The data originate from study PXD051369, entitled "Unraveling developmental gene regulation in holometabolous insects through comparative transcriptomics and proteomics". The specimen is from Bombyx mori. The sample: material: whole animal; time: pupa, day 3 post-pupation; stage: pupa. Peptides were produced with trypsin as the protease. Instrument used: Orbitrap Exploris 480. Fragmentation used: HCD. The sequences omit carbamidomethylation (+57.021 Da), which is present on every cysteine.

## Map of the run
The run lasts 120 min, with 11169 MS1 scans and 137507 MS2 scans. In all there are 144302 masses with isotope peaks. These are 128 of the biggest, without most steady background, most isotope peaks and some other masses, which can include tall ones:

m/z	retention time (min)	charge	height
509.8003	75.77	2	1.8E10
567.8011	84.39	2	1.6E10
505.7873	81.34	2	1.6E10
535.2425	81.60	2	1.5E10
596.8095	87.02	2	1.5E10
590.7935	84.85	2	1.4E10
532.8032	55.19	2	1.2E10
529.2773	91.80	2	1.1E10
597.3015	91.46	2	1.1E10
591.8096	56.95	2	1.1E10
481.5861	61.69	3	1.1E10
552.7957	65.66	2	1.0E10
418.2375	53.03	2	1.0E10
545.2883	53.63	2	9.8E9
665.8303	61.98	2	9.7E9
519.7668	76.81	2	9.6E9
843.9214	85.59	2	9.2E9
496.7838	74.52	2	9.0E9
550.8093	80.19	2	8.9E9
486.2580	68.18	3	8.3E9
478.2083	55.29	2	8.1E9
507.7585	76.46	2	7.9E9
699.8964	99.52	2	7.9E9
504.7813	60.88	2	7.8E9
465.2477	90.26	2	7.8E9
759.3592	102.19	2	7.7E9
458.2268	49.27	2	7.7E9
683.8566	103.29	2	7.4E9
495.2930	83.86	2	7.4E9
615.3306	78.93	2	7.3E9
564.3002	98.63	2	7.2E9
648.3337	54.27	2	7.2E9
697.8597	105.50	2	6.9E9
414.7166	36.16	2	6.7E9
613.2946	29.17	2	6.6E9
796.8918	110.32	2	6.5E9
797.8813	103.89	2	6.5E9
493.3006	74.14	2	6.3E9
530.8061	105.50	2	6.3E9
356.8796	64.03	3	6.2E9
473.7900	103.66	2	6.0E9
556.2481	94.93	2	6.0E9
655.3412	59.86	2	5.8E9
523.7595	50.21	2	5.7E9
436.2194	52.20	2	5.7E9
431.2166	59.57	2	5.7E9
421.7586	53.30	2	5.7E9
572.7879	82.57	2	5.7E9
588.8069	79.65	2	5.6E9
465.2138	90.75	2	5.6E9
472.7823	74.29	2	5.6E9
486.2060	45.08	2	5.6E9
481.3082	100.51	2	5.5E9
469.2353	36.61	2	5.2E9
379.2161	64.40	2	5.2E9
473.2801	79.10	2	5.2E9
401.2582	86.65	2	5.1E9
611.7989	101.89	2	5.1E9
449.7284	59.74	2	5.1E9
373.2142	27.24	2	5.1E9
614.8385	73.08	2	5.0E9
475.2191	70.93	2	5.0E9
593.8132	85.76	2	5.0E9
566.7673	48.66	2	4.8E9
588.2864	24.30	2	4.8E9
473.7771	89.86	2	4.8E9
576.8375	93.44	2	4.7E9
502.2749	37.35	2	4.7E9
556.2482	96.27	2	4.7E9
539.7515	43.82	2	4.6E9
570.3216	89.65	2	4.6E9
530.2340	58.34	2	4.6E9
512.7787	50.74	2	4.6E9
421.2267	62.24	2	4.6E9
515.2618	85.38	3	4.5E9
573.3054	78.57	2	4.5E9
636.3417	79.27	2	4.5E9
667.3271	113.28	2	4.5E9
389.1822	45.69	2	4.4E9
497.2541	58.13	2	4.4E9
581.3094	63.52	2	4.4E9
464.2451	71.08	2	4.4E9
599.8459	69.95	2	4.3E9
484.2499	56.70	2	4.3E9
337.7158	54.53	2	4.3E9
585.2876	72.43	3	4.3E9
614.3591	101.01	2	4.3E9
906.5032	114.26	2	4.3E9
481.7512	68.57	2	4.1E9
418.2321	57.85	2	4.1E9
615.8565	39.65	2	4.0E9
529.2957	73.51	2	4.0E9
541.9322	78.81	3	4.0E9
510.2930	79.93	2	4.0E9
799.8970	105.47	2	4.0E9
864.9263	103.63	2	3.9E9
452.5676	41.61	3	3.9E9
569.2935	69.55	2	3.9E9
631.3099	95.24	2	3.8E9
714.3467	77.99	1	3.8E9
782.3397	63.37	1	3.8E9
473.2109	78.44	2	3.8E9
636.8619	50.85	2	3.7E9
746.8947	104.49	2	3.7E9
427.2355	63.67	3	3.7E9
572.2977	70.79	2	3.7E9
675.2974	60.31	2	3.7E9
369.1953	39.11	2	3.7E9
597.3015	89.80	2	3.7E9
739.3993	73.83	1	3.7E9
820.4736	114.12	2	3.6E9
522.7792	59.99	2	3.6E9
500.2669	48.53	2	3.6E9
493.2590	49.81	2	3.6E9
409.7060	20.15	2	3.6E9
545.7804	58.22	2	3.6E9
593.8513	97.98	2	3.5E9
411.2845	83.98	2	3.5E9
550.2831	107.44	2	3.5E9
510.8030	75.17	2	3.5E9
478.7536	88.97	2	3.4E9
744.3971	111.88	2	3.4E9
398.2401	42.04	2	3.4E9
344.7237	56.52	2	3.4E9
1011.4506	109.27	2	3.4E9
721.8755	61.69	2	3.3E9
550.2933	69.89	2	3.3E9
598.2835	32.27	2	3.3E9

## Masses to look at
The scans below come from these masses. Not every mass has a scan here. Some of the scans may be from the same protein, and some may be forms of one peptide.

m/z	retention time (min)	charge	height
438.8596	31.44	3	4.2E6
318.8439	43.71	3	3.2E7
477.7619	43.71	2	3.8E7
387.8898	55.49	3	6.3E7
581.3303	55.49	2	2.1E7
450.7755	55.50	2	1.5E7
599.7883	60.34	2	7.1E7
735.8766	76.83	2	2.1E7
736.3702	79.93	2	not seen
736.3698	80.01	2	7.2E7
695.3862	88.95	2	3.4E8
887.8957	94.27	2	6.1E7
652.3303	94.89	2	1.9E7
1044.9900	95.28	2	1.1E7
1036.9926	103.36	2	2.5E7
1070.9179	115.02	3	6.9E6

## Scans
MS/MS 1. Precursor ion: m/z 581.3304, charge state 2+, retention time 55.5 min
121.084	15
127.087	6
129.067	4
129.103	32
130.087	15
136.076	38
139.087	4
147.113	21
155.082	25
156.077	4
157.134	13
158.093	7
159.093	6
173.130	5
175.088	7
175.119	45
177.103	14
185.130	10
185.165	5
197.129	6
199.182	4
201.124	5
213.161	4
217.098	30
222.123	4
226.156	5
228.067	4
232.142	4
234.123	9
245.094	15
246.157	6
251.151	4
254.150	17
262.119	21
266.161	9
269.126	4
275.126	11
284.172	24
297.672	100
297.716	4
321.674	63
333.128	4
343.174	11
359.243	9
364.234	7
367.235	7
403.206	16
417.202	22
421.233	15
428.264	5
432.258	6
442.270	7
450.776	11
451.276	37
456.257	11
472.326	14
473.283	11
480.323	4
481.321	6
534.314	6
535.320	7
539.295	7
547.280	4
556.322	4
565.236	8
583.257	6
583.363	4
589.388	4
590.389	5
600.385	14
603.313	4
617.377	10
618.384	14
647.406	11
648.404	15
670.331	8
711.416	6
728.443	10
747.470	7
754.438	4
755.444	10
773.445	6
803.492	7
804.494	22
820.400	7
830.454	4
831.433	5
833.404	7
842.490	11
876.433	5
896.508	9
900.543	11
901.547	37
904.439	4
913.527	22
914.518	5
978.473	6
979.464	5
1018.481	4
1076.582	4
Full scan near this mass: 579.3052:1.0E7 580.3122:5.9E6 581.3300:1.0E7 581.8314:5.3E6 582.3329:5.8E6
Best hit: FNPGVLLHHK
How sure: 0.90
Next best: n/a
Fragment assignments: [(129.103, "y1-H2O"), (284.172, "y2"), (147.113, "y1"), (262.119, "b2"), (245.094, "b2-NH3"), (130.087, "y1-NH3"), (421.233, "y3"), (450.776, "y8^2+"), (900.543, "y8"), (647.406, "y5"), (266.161, "y2-H2O"), (234.123, "a2"), (442.270, "y8-NH3^2+"), (803.492, "y7"), (534.314, "y4")]

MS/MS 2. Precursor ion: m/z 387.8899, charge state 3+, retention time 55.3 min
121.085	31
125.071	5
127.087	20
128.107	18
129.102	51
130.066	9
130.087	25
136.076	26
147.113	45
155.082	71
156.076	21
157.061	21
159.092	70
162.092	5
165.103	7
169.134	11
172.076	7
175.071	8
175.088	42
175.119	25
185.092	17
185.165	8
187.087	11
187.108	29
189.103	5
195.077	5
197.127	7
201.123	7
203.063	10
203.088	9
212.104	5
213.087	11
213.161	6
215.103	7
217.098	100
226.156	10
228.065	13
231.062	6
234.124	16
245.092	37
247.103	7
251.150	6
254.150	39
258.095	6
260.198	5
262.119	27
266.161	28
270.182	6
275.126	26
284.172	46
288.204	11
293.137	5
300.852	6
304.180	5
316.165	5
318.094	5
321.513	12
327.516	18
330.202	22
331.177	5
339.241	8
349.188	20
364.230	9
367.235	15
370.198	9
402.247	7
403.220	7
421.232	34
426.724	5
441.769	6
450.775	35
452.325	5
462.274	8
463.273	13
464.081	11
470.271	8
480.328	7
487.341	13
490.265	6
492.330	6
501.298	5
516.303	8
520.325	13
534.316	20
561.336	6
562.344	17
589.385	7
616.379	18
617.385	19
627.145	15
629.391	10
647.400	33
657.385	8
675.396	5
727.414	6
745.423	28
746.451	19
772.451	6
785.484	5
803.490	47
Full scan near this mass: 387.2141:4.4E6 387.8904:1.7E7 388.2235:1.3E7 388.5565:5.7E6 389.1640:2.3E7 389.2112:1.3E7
Same neutral mass as scan 1, in a different charge state and at about the same time. Recurring here: scan 1's b2, y1, y2, y3, y4, y5, y7 and y8^2+.
Best hit: FNPGVLLHHK
How sure: 0.99
Next best: n/a
Fragment assignments: [(129.102, "y1-H2O"), (803.490, "y7"), (284.172, "y2"), (147.113, "y1"), (254.150, "int(PGV)"), (245.092, "b2-NH3"), (450.775, "y8^2+"), (421.232, "y3"), (647.400, "y5"), (266.161, "y2-H2O"), (262.119, "b2"), (130.087, "y1-NH3"), (534.316, "y4"), (234.124, "a2"), (367.235, "int(PGVL)"), (516.303, "y4-H2O"), (402.247, "y7^2+"), (403.220, "y3-H2O"), (300.852, "y8^3+"), (270.182, "int(GVL)"), (501.298, "int(LLHH)"), (331.177, "a3")]

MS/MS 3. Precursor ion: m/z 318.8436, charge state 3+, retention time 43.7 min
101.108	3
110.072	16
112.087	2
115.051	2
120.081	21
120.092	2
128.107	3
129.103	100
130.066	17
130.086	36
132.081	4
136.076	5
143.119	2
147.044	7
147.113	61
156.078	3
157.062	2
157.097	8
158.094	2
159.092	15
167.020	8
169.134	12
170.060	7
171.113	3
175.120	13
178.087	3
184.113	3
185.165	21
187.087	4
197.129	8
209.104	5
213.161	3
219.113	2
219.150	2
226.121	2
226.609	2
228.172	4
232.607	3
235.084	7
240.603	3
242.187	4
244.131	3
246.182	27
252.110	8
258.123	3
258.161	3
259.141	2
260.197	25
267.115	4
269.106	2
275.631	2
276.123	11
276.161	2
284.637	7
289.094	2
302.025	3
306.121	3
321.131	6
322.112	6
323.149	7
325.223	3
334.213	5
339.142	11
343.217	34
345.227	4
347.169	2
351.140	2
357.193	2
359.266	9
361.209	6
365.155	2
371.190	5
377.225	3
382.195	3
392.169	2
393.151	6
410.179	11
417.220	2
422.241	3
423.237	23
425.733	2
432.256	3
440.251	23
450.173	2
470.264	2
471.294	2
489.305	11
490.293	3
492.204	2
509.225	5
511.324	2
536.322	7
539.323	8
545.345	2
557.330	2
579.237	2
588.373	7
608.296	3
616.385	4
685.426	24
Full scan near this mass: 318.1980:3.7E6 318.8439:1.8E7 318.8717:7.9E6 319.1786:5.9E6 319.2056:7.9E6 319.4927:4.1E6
Best hit: SNHAWVLK
How sure: 0.99
Next best: n/a
Fragment assignments: [(129.103, "y1-H2O"), (147.113, "y1"), (130.086, "y1-NH3"), (260.197, "y2"), (110.072, "imm. H"), (159.092, "imm. W"), (339.142, "b3"), (410.179, "b4"), (359.266, "y3"), (323.149, "int(NHA)"), (322.112, "b3-NH3"), (393.151, "b4-NH3"), (321.131, "b3-H2O"), (509.225, "int(NHAW)"), (616.385, "y5"), (242.187, "y2-H2O"), (101.108, "imm. K"), (377.225, "y6^2+"), (357.193, "int(AWV)"), (392.169, "b4-H2O"), (545.345, "y4"), (425.733, "y7-NH3^2+"), (579.237, "b5-NH3")]

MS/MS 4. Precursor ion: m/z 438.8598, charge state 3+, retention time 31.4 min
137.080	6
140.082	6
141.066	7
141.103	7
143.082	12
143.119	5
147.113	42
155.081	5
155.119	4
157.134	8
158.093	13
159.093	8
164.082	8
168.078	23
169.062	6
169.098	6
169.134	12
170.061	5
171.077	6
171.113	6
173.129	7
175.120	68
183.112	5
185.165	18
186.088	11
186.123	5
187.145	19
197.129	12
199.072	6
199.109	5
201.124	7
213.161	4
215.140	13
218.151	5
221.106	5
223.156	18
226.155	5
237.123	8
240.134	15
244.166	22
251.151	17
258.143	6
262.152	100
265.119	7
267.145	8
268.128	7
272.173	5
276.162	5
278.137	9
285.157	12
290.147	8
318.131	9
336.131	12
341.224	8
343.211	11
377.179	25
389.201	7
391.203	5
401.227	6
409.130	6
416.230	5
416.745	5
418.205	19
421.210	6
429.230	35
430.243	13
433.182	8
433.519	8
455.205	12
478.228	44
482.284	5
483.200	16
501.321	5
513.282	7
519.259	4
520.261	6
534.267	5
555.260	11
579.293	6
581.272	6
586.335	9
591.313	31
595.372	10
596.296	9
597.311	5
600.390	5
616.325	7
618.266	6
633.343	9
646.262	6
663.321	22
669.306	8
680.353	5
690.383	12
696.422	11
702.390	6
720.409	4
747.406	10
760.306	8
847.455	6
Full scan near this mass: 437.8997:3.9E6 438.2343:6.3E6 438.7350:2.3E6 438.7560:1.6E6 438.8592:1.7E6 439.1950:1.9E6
Best hit: (+26)-HGDFYNHQDR
How sure: 0.80
Next best: n/a
Fragment assignments: [(175.120, "y1"), (418.205, "y3"), (483.200, "b4"), (158.093, "y1-NH3"), (455.205, "a4"), (336.131, "b3"), (555.260, "y4"), (278.137, "y4^2+"), (760.306, "b6"), (433.519, "parent-NH3^3+ M+1"), (290.147, "y2"), (669.306, "y5"), (164.082, "b1"), (433.182, "parent-NH3^3+"), (618.266, "a5"), (646.262, "b5"), (221.106, "b2")]

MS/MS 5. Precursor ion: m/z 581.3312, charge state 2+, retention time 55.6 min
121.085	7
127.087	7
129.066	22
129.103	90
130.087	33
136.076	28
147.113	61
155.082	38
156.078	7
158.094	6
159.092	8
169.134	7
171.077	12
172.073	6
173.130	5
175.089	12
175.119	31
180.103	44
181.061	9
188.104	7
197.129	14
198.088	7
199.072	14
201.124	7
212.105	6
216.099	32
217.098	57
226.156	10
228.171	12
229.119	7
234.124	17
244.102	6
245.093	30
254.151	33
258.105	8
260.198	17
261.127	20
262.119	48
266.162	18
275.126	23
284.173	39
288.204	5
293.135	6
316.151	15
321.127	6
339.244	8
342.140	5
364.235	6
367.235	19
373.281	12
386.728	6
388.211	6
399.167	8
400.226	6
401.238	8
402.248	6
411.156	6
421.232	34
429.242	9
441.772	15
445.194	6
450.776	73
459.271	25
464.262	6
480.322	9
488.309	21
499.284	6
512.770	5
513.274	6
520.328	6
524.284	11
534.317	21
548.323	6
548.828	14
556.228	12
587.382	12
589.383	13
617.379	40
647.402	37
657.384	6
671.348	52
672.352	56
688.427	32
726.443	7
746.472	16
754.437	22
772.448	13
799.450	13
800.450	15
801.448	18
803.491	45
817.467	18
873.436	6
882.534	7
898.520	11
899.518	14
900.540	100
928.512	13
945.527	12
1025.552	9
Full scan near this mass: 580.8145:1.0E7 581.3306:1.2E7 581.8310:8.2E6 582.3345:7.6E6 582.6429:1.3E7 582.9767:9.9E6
The same neutral mass as scan 2, at another charge and at about the same time. Recurring here: scan 2's y1, y2, y3, y4, y5, y7, y7^2+ and y8^2+.
Best hit: FNPGVLLHHK
How sure: 0.99
Next best: n/a
Fragment assignments: [(900.540, "y8"), (129.103, "y1-H2O"), (450.776, "y8^2+"), (147.113, "y1"), (262.119, "b2"), (803.491, "y7"), (617.379, "int(PGVLLH)"), (284.173, "y2"), (647.402, "y5"), (421.232, "y3"), (130.087, "y1-NH3"), (254.151, "int(PGV)"), (245.093, "b2-NH3"), (534.317, "y4"), (367.235, "int(PGVL)"), (266.162, "y2-H2O"), (234.124, "a2"), (746.472, "y6"), (480.322, "int(PGVLL)"), (399.167, "b4-NH3"), (499.284, "y9-NH3^2+"), (388.211, "int(LHH)"), (402.248, "y7^2+"), (364.235, "int(LLH)")]

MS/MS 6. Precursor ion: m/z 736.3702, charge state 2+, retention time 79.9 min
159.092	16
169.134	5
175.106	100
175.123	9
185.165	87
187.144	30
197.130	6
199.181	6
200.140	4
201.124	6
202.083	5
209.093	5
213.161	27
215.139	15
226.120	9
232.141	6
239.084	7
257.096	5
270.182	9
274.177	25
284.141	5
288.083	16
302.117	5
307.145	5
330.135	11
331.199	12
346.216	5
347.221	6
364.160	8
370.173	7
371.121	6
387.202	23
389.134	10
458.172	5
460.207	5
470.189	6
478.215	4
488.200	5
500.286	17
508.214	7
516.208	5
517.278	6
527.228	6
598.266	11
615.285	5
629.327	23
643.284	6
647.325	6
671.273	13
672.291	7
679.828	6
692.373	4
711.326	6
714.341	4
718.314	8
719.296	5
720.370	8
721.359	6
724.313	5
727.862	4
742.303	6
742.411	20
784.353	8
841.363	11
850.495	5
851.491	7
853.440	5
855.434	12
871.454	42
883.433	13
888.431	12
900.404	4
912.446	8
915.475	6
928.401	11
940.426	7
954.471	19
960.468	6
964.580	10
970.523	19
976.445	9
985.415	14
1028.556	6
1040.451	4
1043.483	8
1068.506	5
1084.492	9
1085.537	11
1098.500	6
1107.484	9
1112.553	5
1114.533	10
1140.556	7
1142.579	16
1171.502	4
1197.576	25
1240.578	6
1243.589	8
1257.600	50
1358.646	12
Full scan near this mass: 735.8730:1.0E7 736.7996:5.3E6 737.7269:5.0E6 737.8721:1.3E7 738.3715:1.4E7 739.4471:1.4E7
Best hit: ITN(deam)GDVEIELPDR
How sure: 0.99
Next best: n/a
Fragment assignments: [(1257.600, "y11"), (871.454, "y7"), (187.144, "a2"), (387.202, "y3"), (629.327, "y5"), (742.411, "y6"), (970.523, "y8"), (500.286, "y4"), (1142.579, "y10"), (288.083, "int(N(deam)GD)"), (215.139, "b2"), (1358.646, "y12"), (1085.537, "b10"), (389.134, "int(TN(deam)GD)"), (370.173, "y3-NH3"), (1240.578, "y11-NH3"), (197.130, "b2-H2O"), (679.828, "y12^2+"), (853.440, "y7-H2O"), (1068.506, "b10-NH3"), (727.862, "parent-NH3^2+")]

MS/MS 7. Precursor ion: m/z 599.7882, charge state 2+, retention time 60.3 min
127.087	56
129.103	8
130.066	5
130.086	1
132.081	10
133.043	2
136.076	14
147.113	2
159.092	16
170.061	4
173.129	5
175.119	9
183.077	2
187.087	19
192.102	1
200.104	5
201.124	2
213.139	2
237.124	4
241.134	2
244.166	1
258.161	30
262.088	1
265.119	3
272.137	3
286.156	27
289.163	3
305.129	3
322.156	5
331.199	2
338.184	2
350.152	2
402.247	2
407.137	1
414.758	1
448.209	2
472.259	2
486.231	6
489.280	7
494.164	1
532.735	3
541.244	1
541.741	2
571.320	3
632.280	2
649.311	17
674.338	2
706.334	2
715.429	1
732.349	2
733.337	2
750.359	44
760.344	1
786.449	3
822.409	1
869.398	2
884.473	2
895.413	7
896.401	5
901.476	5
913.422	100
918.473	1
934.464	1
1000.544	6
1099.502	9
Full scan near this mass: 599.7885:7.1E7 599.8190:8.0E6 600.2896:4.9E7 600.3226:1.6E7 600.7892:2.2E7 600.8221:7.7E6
Best hit: VWYTCSINR
How sure: 0.99
Next best: n/a
Fragment assignments: [(913.422, "y7"), (750.359, "y6"), (258.161, "a2"), (286.156, "b2"), (649.311, "y5"), (159.092, "imm. W"), (136.076, "imm. Y"), (1099.502, "y8"), (175.119, "y1"), (489.280, "y4"), (895.413, "y7-H2O"), (173.129, "int(SI-CO)"), (322.156, "int(WY-CO)"), (896.401, "y7-NH3"), (237.124, "int(YT-CO)"), (289.163, "y2"), (272.137, "y2-NH3"), (265.119, "int(YT)"), (402.247, "y3"), (733.337, "y6-NH3"), (201.124, "int(SI)"), (133.043, "imm. C(cam)"), (541.741, "y8-NH3^2+"), (732.349, "y6-H2O"), (350.152, "int(WY)"), (448.209, "y7-H2O^2+"), (632.280, "y5-NH3"), (541.244, "y8-H2O^2+"), (262.088, "int(TC)")]

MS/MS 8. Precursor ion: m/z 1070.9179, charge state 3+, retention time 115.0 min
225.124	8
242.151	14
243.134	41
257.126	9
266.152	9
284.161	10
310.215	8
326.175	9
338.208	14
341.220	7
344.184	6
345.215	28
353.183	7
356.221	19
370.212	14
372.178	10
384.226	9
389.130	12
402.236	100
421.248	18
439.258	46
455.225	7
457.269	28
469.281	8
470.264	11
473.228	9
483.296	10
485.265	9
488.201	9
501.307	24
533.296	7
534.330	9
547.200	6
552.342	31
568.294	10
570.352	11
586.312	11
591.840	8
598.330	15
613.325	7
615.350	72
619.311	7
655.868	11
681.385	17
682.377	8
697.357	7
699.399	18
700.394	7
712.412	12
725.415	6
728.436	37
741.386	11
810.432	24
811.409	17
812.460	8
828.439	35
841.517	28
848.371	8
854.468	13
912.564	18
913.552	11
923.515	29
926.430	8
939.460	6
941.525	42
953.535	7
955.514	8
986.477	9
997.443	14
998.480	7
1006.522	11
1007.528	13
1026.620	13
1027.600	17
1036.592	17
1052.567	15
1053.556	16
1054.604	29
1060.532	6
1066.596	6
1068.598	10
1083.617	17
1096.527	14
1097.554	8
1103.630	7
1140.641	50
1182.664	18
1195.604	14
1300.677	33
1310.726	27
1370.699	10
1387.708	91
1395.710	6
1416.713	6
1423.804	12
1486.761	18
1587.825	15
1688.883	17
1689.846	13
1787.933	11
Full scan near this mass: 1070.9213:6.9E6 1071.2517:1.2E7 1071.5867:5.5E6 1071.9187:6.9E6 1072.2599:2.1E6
Best hit: EILTIEELLQQIVTTVSCGGNALINVGPTK
How sure: 0.99
Next best: n/a
Fragment assignments: [(402.236, "y4"), (1387.708, "y14"), (615.350, "y6"), (1140.641, "y12"), (439.258, "b4-H2O"), (941.525, "b8"), (243.134, "b2"), (728.436, "y7"), (828.439, "b7"), (1300.677, "y13"), (552.342, "b5-H2O"), (923.515, "b8-H2O"), (1054.604, "b9"), (841.517, "y8"), (345.215, "y3"), (457.269, "b4"), (1310.726, "b11"), (810.432, "b7-H2O"), (501.307, "y5"), (356.221, "b3"), (699.399, "b6"), (912.564, "y9"), (1486.761, "y15"), (1182.664, "b10"), (1688.883, "y17"), (1036.592, "b9-H2O"), (681.385, "b6-H2O"), (1083.617, "y11"), (1587.825, "y16"), (598.330, "y6-NH3"), (338.208, "b3-H2O"), (242.151, "y5-H2O^2+"), (370.212, "int(LQQ)"), (1026.620, "a9"), (1423.804, "b12"), (1787.933, "y18"), (1006.522, "y20-NH3^2+"), (570.352, "b5"), (1370.699, "y14-NH3"), (483.296, "y5-H2O"), (372.178, "int(IEE)"), (257.126, "int(QQ)"), (473.228, "int(TIEE)"), (485.265, "int(IEEL)"), (384.226, "y4-H2O"), (326.175, "int(TIE-H2O)"), (469.281, "int(QQIV)"), (225.124, "b2-H2O"), (341.220, "int(QIV)"), (1066.596, "y11-NH3"), (344.184, "int(TIE)")]

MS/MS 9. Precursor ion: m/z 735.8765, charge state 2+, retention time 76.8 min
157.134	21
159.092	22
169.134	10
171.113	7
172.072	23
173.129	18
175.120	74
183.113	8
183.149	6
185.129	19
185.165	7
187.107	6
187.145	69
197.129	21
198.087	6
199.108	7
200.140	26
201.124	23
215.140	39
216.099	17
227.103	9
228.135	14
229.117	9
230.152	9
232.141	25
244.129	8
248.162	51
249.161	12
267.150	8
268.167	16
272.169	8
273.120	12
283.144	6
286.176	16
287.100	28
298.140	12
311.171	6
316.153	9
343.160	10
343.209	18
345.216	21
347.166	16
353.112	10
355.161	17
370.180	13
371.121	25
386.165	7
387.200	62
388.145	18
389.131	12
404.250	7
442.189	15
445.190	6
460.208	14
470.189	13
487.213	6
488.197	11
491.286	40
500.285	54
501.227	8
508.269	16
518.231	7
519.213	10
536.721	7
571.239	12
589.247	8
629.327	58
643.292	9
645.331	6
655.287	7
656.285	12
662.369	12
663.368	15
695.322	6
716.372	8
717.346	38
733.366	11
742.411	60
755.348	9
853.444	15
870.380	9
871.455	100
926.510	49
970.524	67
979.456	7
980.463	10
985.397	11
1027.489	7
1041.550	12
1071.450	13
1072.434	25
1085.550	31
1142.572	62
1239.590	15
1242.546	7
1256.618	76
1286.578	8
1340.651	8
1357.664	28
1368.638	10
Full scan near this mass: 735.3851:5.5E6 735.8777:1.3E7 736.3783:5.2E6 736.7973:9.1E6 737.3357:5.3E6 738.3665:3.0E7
Relative to scan 6, the neutral mass is about 0.99 Da lighter. Recurring here: that scan's b2, y3, y4, y5, y6, y7, y8 and y10. Moved by the same mass: scan 6's y11 to 1256.618, y12 to 1357.664.
Best hit: ITNGDVEIELPDR
How sure: 0.99
Next best: n/a
Fragment assignments: [(871.455, "y7"), (1256.618, "y11"), (175.120, "y1"), (187.145, "a2"), (970.524, "y8"), (1142.572, "y10"), (387.200, "y3"), (742.411, "y6"), (629.327, "y5"), (500.285, "y4"), (215.140, "b2"), (1085.550, "y9"), (1357.664, "y12"), (287.100, "int(NGD)"), (201.124, "int(VE-CO)"), (172.072, "int(NG)"), (197.129, "b2-H2O"), (388.145, "int(TNGD)"), (216.099, "int(TN)"), (1239.590, "y11-NH3"), (853.444, "y7-H2O"), (273.120, "y2-NH3"), (229.117, "int(VE)"), (501.227, "b5"), (311.171, "b3-H2O"), (198.087, "int(TN-H2O)")]

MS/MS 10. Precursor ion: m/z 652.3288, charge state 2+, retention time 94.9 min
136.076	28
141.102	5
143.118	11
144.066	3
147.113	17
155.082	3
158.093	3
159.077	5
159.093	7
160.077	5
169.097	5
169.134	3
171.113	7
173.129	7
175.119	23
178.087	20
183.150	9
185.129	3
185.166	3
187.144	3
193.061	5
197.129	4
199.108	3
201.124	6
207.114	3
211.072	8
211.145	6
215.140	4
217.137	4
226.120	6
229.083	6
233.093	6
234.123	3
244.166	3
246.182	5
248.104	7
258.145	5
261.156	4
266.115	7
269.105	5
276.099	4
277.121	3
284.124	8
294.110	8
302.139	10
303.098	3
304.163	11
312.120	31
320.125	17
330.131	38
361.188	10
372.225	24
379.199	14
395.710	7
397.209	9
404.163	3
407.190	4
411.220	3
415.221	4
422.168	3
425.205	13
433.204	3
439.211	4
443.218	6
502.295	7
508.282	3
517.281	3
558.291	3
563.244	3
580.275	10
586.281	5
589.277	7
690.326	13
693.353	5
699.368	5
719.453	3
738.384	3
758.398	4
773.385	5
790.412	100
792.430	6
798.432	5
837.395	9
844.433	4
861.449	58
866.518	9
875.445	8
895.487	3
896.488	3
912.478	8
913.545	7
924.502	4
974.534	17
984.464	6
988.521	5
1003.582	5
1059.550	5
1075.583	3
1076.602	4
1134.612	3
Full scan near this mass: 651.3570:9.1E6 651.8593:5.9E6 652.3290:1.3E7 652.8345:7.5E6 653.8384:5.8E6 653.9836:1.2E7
Best hit: (ac)-EGTIAPIFEER
How sure: 0.85
Next best: n/a
Fragment assignments: [(790.412, "y6"), (861.449, "y7"), (330.131, "b3"), (312.120, "b3-H2O"), (175.119, "y1"), (974.534, "y8"), (425.205, "b4-H2O"), (304.163, "y2"), (580.275, "y4"), (302.139, "a3"), (183.150, "int(PI-CO)"), (211.072, "b2-H2O"), (395.710, "y6^2+"), (211.145, "int(PI)"), (229.083, "b2"), (443.218, "b4"), (693.353, "y5"), (773.385, "y6-NH3"), (141.102, "int(AP-CO)"), (159.077, "int(GT)"), (169.097, "int(AP)"), (415.221, "a4"), (197.129, "int(TI-H2O)"), (215.140, "int(TI)"), (558.291, "y10-NH3^2+"), (185.129, "int(IA)"), (158.093, "y1-NH3"), (1075.583, "y9"), (277.121, "int(FE)"), (144.066, "a1"), (433.204, "y3"), (187.144, "int(TI-CO)"), (563.244, "y4-NH3")]

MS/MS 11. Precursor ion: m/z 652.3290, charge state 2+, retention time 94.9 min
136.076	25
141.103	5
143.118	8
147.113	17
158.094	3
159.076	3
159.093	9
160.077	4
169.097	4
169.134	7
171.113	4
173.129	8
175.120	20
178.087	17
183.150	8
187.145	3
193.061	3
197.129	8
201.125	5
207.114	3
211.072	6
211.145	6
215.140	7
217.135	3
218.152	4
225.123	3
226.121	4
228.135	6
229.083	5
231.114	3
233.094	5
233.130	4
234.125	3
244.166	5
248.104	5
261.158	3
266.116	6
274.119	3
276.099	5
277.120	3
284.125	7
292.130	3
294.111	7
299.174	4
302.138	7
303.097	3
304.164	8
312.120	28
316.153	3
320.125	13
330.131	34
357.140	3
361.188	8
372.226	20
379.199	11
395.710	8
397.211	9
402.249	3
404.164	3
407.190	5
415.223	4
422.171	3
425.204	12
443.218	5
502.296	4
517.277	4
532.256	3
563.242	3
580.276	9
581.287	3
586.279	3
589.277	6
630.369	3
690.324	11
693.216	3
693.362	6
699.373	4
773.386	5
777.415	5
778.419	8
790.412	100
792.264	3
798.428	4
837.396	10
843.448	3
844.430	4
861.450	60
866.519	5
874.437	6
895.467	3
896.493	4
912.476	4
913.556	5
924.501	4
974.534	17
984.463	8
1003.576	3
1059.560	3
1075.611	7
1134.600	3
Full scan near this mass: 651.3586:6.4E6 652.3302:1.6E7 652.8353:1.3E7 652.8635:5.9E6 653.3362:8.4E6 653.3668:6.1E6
Same precursor as scan 10 and at about the same time. Shared peaks include that scan's y1, y2, y4, y5, y6, y6^2+, y7 and y8.
Best hit: (ac)-EGTIAPIFEER
How sure: 0.85
Next best: n/a
Fragment assignments: [(790.412, "y6"), (861.450, "y7"), (330.131, "b3"), (312.120, "b3-H2O"), (175.120, "y1"), (974.534, "y8"), (425.204, "b4-H2O"), (580.276, "y4"), (304.164, "y2"), (197.129, "int(TI-H2O)"), (183.150, "int(PI-CO)"), (395.710, "y6^2+"), (302.138, "a3"), (215.140, "int(TI)"), (211.072, "b2-H2O"), (211.145, "int(PI)"), (693.362, "y5"), (443.218, "b4"), (141.103, "int(AP-CO)"), (773.386, "y6-NH3"), (229.083, "b2"), (415.223, "a4"), (844.430, "y7-NH3"), (169.097, "int(AP)"), (261.158, "int(IF)"), (187.145, "int(TI-CO)"), (159.076, "int(GT)"), (158.094, "y1-NH3"), (277.120, "int(FE)")]

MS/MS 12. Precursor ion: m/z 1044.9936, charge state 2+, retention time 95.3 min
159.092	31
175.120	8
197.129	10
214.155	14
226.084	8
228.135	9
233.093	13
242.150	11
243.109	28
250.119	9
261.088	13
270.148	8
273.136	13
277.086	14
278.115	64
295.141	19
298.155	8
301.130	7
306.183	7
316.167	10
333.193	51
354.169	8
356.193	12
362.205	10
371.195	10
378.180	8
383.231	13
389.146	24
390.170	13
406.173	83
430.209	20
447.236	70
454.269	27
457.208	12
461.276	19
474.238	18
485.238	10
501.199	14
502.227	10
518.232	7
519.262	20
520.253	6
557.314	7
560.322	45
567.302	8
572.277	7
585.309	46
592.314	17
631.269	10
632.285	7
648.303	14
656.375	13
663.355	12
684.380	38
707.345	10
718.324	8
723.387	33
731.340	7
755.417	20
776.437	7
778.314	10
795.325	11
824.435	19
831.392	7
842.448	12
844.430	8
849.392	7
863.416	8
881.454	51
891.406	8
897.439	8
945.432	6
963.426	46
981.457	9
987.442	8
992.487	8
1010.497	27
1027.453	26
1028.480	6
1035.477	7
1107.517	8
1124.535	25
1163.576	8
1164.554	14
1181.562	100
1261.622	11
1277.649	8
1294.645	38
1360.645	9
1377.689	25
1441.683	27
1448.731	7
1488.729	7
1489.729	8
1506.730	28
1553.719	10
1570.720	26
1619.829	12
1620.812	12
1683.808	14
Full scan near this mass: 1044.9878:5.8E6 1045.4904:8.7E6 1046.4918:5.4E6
Best hit: YNQLEM(ox)LGNEGTYLNWK
How sure: 0.99
Next best: n/a
Fragment assignments: [(1181.562, "y10"), (406.173, "b3"), (447.236, "y3"), (278.115, "b2"), (333.193, "y2"), (881.454, "y7"), (560.322, "y4"), (1294.645, "y11"), (723.387, "y5"), (159.092, "imm. W"), (243.109, "int(NQ)"), (1506.730, "y13-CH4SO"), (1010.497, "y8"), (1441.683, "y12"), (1570.720, "y13"), (1124.535, "y9"), (1377.689, "y12-CH4SO"), (389.146, "b3-NH3"), (430.209, "y3-NH3"), (519.262, "b4"), (824.435, "y6"), (214.155, "int(QL-CO)"), (648.303, "b5"), (277.086, "int(EM(ox))"), (1683.808, "y14"), (273.136, "int(NW-CO)"), (390.170, "int(LEM(ox))"), (261.088, "b2-NH3"), (356.193, "int(NQL)"), (242.150, "int(QL)"), (502.227, "b4-NH3"), (778.314, "b6-NH3"), (631.269, "b5-NH3"), (485.238, "int(NQLE)"), (371.195, "int(QLE)"), (316.167, "y2-NH3"), (250.119, "a2"), (228.135, "int(LN)"), (897.439, "y15-H2O^2+"), (992.487, "y8-H2O"), (378.180, "a3"), (1107.517, "y9-NH3"), (301.130, "int(NW)"), (731.340, "b6-CH4SO"), (518.232, "int(QLEM(ox))")]

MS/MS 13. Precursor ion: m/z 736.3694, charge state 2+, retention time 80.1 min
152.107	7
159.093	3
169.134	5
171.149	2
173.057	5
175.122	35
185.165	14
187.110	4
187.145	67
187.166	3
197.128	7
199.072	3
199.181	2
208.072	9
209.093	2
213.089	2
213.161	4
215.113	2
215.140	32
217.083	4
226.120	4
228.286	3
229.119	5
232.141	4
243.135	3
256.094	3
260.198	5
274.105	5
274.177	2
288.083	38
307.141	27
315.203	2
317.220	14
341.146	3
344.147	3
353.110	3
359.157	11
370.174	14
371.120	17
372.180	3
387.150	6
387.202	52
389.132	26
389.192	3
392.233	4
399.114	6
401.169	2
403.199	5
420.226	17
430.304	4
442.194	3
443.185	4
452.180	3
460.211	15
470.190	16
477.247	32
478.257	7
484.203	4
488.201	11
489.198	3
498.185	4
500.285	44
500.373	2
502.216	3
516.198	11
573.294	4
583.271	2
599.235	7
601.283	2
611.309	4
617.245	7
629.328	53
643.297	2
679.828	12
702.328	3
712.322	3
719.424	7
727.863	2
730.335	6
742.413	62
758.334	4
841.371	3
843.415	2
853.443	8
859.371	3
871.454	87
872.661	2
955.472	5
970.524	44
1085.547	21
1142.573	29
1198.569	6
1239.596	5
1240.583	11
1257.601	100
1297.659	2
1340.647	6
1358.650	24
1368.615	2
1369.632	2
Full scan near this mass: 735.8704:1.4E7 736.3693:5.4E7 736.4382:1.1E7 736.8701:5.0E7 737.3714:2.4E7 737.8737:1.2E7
The same precursor as scan 6 and at about the same time. Recurring here: scan 6's y5, y6, y7, y8, y10, y11, y12 and y12^2+.
Best hit: ITN(deam)GDVEIELPDR
How sure: 0.99
Next best: n/a
Fragment assignments: [(1257.601, "y11"), (871.454, "y7"), (187.145, "a2"), (742.413, "y6"), (629.328, "y5"), (387.202, "y3"), (500.285, "y4"), (970.524, "y8"), (288.083, "int(N(deam)GD)"), (175.122, "y1"), (215.140, "b2"), (477.247, "y8-NH3^2+"), (1142.573, "y10"), (389.132, "int(TN(deam)GD)"), (1358.650, "y12"), (1085.547, "b10"), (370.174, "y3-NH3"), (679.828, "y12^2+"), (1240.583, "y11-NH3"), (853.443, "y7-H2O"), (197.128, "b2-H2O"), (1340.647, "y12-H2O"), (387.150, "int(N(deam)GDV)"), (730.335, "b7"), (173.057, "int(N(deam)G)"), (274.105, "int(TN(deam)G)"), (229.119, "int(VE)"), (1239.596, "y11-H2O"), (573.294, "a6"), (217.083, "int(TN(deam))"), (484.203, "b5-H2O"), (243.135, "int(EI)"), (712.322, "b7-H2O"), (256.094, "int(TN(deam)G-H2O)"), (199.072, "int(TN(deam)-H2O)"), (344.147, "int(DVE)"), (372.180, "int(EIE)"), (502.216, "b5"), (583.271, "b6-H2O"), (843.415, "b8"), (401.169, "int(GDVE)"), (213.089, "int(PD)"), (727.863, "parent-NH3^2+"), (601.283, "b6")]

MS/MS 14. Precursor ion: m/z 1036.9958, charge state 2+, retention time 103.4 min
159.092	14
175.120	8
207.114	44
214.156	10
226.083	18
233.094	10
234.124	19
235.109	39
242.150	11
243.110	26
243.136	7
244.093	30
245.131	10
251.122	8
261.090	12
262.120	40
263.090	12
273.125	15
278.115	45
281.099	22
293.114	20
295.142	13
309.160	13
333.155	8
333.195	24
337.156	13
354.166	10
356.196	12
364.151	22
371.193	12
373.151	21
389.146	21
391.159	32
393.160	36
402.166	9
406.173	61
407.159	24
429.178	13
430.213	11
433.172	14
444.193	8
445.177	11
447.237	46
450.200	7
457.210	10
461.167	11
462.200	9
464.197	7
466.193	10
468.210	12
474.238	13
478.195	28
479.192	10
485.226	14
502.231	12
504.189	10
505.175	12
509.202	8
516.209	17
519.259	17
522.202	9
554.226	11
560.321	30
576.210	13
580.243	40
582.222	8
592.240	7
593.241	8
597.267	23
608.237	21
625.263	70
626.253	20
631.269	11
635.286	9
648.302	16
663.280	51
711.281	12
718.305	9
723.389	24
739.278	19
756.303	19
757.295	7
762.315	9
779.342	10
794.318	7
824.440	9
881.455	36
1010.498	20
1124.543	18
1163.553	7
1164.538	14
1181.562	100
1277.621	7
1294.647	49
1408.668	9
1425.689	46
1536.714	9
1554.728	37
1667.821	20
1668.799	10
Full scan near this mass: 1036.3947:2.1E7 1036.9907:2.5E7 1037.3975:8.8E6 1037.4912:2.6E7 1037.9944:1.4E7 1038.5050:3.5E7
Relative to scan 12, the neutral mass is about 16.00 Da lighter. Shared peaks include scan 12's y4, y5, y6, y7, y8, y9, y10 and y11. Shifted by that mass: that scan's y12 to 1425.689, y13 to 1554.728, y14 to 1667.821.
Best hit: YNQLEMLGNEGTYLNWK
How sure: 0.99
Next best: n/a
Fragment assignments: [(1181.562, "y10"), (406.173, "b3"), (1294.647, "y11"), (447.237, "y3"), (1425.689, "y12"), (278.115, "b2"), (1554.728, "y13"), (881.455, "y7"), (560.321, "y4"), (333.195, "y2"), (723.389, "y5"), (389.146, "b3-NH3"), (1667.821, "y14"), (1010.498, "y8"), (1124.543, "y9"), (519.259, "b4"), (648.302, "b5"), (159.092, "imm. W"), (1164.538, "y10-NH3"), (261.090, "b2-NH3"), (502.231, "b4-NH3"), (371.193, "int(QLE)"), (356.196, "int(NQL)"), (430.213, "y3-NH3"), (631.269, "b5-NH3"), (779.342, "b6"), (762.315, "b6-NH3"), (824.440, "y6"), (1536.714, "y13-H2O"), (1408.668, "y12-NH3"), (402.166, "int(NEGT)"), (1277.621, "y11-NH3"), (1163.553, "y10-H2O")]

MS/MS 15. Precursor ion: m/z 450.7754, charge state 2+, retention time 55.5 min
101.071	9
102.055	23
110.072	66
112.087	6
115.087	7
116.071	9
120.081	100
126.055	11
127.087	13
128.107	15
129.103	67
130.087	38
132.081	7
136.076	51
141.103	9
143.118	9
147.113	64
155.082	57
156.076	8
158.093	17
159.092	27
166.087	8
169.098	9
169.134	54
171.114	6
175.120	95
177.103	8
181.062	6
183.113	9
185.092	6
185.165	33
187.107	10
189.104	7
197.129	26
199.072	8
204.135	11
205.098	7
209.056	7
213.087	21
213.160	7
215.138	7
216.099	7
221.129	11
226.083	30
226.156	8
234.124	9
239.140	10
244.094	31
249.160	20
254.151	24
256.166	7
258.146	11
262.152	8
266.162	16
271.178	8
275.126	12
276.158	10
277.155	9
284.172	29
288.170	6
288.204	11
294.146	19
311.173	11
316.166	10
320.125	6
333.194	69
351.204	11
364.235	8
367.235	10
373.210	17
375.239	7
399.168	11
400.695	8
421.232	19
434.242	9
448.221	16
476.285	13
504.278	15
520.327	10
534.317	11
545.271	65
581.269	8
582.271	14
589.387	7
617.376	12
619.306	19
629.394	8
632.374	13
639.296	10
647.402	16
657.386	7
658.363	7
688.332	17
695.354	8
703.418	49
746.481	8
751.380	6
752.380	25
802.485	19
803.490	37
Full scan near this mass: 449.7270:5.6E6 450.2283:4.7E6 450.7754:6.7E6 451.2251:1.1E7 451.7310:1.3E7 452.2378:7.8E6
Relative to scan 1, the neutral mass is about 261.11 Da lighter. The two peak together, so the shorter may have broken off the longer in the ion source. Shared peaks include scan 1's y1, y2, y3, y4, y5 and y7.
Best hit: PGVLLHHK
How sure: 0.99
Next best: n/a
Fragment assignments: [(129.103, "y1-H2O"), (110.072, "imm. H"), (147.113, "y1"), (155.082, "b2"), (130.087, "y1-NH3"), (803.490, "y7"), (284.172, "y2"), (254.151, "b3"), (421.232, "y3"), (266.162, "y2-H2O"), (647.402, "y5"), (127.087, "a2"), (617.376, "b6"), (534.317, "y4"), (367.235, "b4"), (364.235, "int(LLH)"), (226.156, "a3"), (589.387, "a6")]

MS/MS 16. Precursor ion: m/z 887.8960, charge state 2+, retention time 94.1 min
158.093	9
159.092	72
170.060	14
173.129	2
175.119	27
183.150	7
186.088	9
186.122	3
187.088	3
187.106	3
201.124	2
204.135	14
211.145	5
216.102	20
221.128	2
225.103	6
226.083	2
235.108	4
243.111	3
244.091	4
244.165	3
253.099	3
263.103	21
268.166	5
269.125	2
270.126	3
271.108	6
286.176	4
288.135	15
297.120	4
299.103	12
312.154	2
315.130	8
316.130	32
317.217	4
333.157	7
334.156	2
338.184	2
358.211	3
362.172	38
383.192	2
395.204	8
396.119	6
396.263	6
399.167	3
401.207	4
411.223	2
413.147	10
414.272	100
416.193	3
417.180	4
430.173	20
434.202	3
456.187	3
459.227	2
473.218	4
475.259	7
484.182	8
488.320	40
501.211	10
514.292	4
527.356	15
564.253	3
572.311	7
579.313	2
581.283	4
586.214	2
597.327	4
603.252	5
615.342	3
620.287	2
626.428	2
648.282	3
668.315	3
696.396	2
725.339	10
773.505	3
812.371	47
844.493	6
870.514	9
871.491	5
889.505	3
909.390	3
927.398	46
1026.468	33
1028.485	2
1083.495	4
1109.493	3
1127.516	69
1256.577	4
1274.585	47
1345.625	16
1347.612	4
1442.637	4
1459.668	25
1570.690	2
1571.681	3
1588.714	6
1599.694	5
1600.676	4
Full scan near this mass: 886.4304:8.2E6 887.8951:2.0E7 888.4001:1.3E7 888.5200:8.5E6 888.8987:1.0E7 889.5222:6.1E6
Best hit: WENAFTVDSGSWGYR
How sure: 0.99
Next best: n/a
Fragment assignments: [(159.092, "imm. W"), (1127.516, "y10"), (812.371, "y7"), (1274.585, "y11"), (927.398, "y8"), (1026.468, "y9"), (316.130, "b2"), (175.119, "y1"), (1459.668, "y13"), (430.173, "b3"), (1345.625, "y12"), (288.135, "a2"), (725.339, "y6"), (501.211, "b4"), (413.147, "b3-NH3"), (186.088, "int(NA)"), (158.093, "y1-NH3"), (484.182, "b4-NH3"), (315.130, "int(ENA)"), (395.204, "y3"), (333.157, "int(NAF)"), (1588.714, "y14"), (1256.577, "y11-H2O"), (1442.637, "y13-NH3"), (473.218, "a4"), (581.283, "y4"), (1600.676, "b14"), (297.120, "int(ENA-H2O)"), (244.091, "int(EN)"), (1571.681, "y14-NH3"), (648.282, "b5"), (668.315, "y5"), (434.202, "int(NAFT)"), (909.390, "y8-H2O"), (226.083, "int(EN-H2O)"), (620.287, "a5"), (1570.690, "y14-H2O"), (201.124, "int(TV)"), (173.129, "int(TV-CO)"), (338.184, "y2")]

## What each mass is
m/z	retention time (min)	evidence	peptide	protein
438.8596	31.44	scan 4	(+26)-HGDFYNHQDR (uncertain)	BmFucA, if the peptide is right
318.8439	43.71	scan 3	SNHAWVLK	BmFucA
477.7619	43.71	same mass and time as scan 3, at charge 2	SNHAWVLK	BmFucA
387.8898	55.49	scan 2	FNPGVLLHHK	BmFucA
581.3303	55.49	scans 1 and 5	FNPGVLLHHK	BmFucA
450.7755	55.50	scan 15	PGVLLHHK	BmFucA
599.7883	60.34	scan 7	VWYTCSINR	BmFucA
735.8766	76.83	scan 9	ITNGDVEIELPDR	BmFucA
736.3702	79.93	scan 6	ITN(deam)GDVEIELPDR	BmFucA
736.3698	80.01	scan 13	ITN(deam)GDVEIELPDR	BmFucA
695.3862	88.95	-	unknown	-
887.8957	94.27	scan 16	WENAFTVDSGSWGYR	BmFucA
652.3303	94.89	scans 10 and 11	(ac)-EGTIAPIFEER	BmFucA
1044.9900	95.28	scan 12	YNQLEM(ox)LGNEGTYLNWK	BmFucA
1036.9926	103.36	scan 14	YNQLEMLGNEGTYLNWK	BmFucA
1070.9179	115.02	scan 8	EILTIEELLQQIVTTVSCGGNALINVGPTK	BmFucA

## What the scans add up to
- Scans 1, 2, 3, 5, 6, 7, 8, 9, 10, 11, 12, 13, 14, 15 and 16: 9 peptides of Putative alpha-L-fucosidase (BmFucA, A0A8D5Y487). These scans cover residues 279-303, 310-350, 382-390, 432-461 and 466-473 of its 477 residues. Scan 4 may belong here too.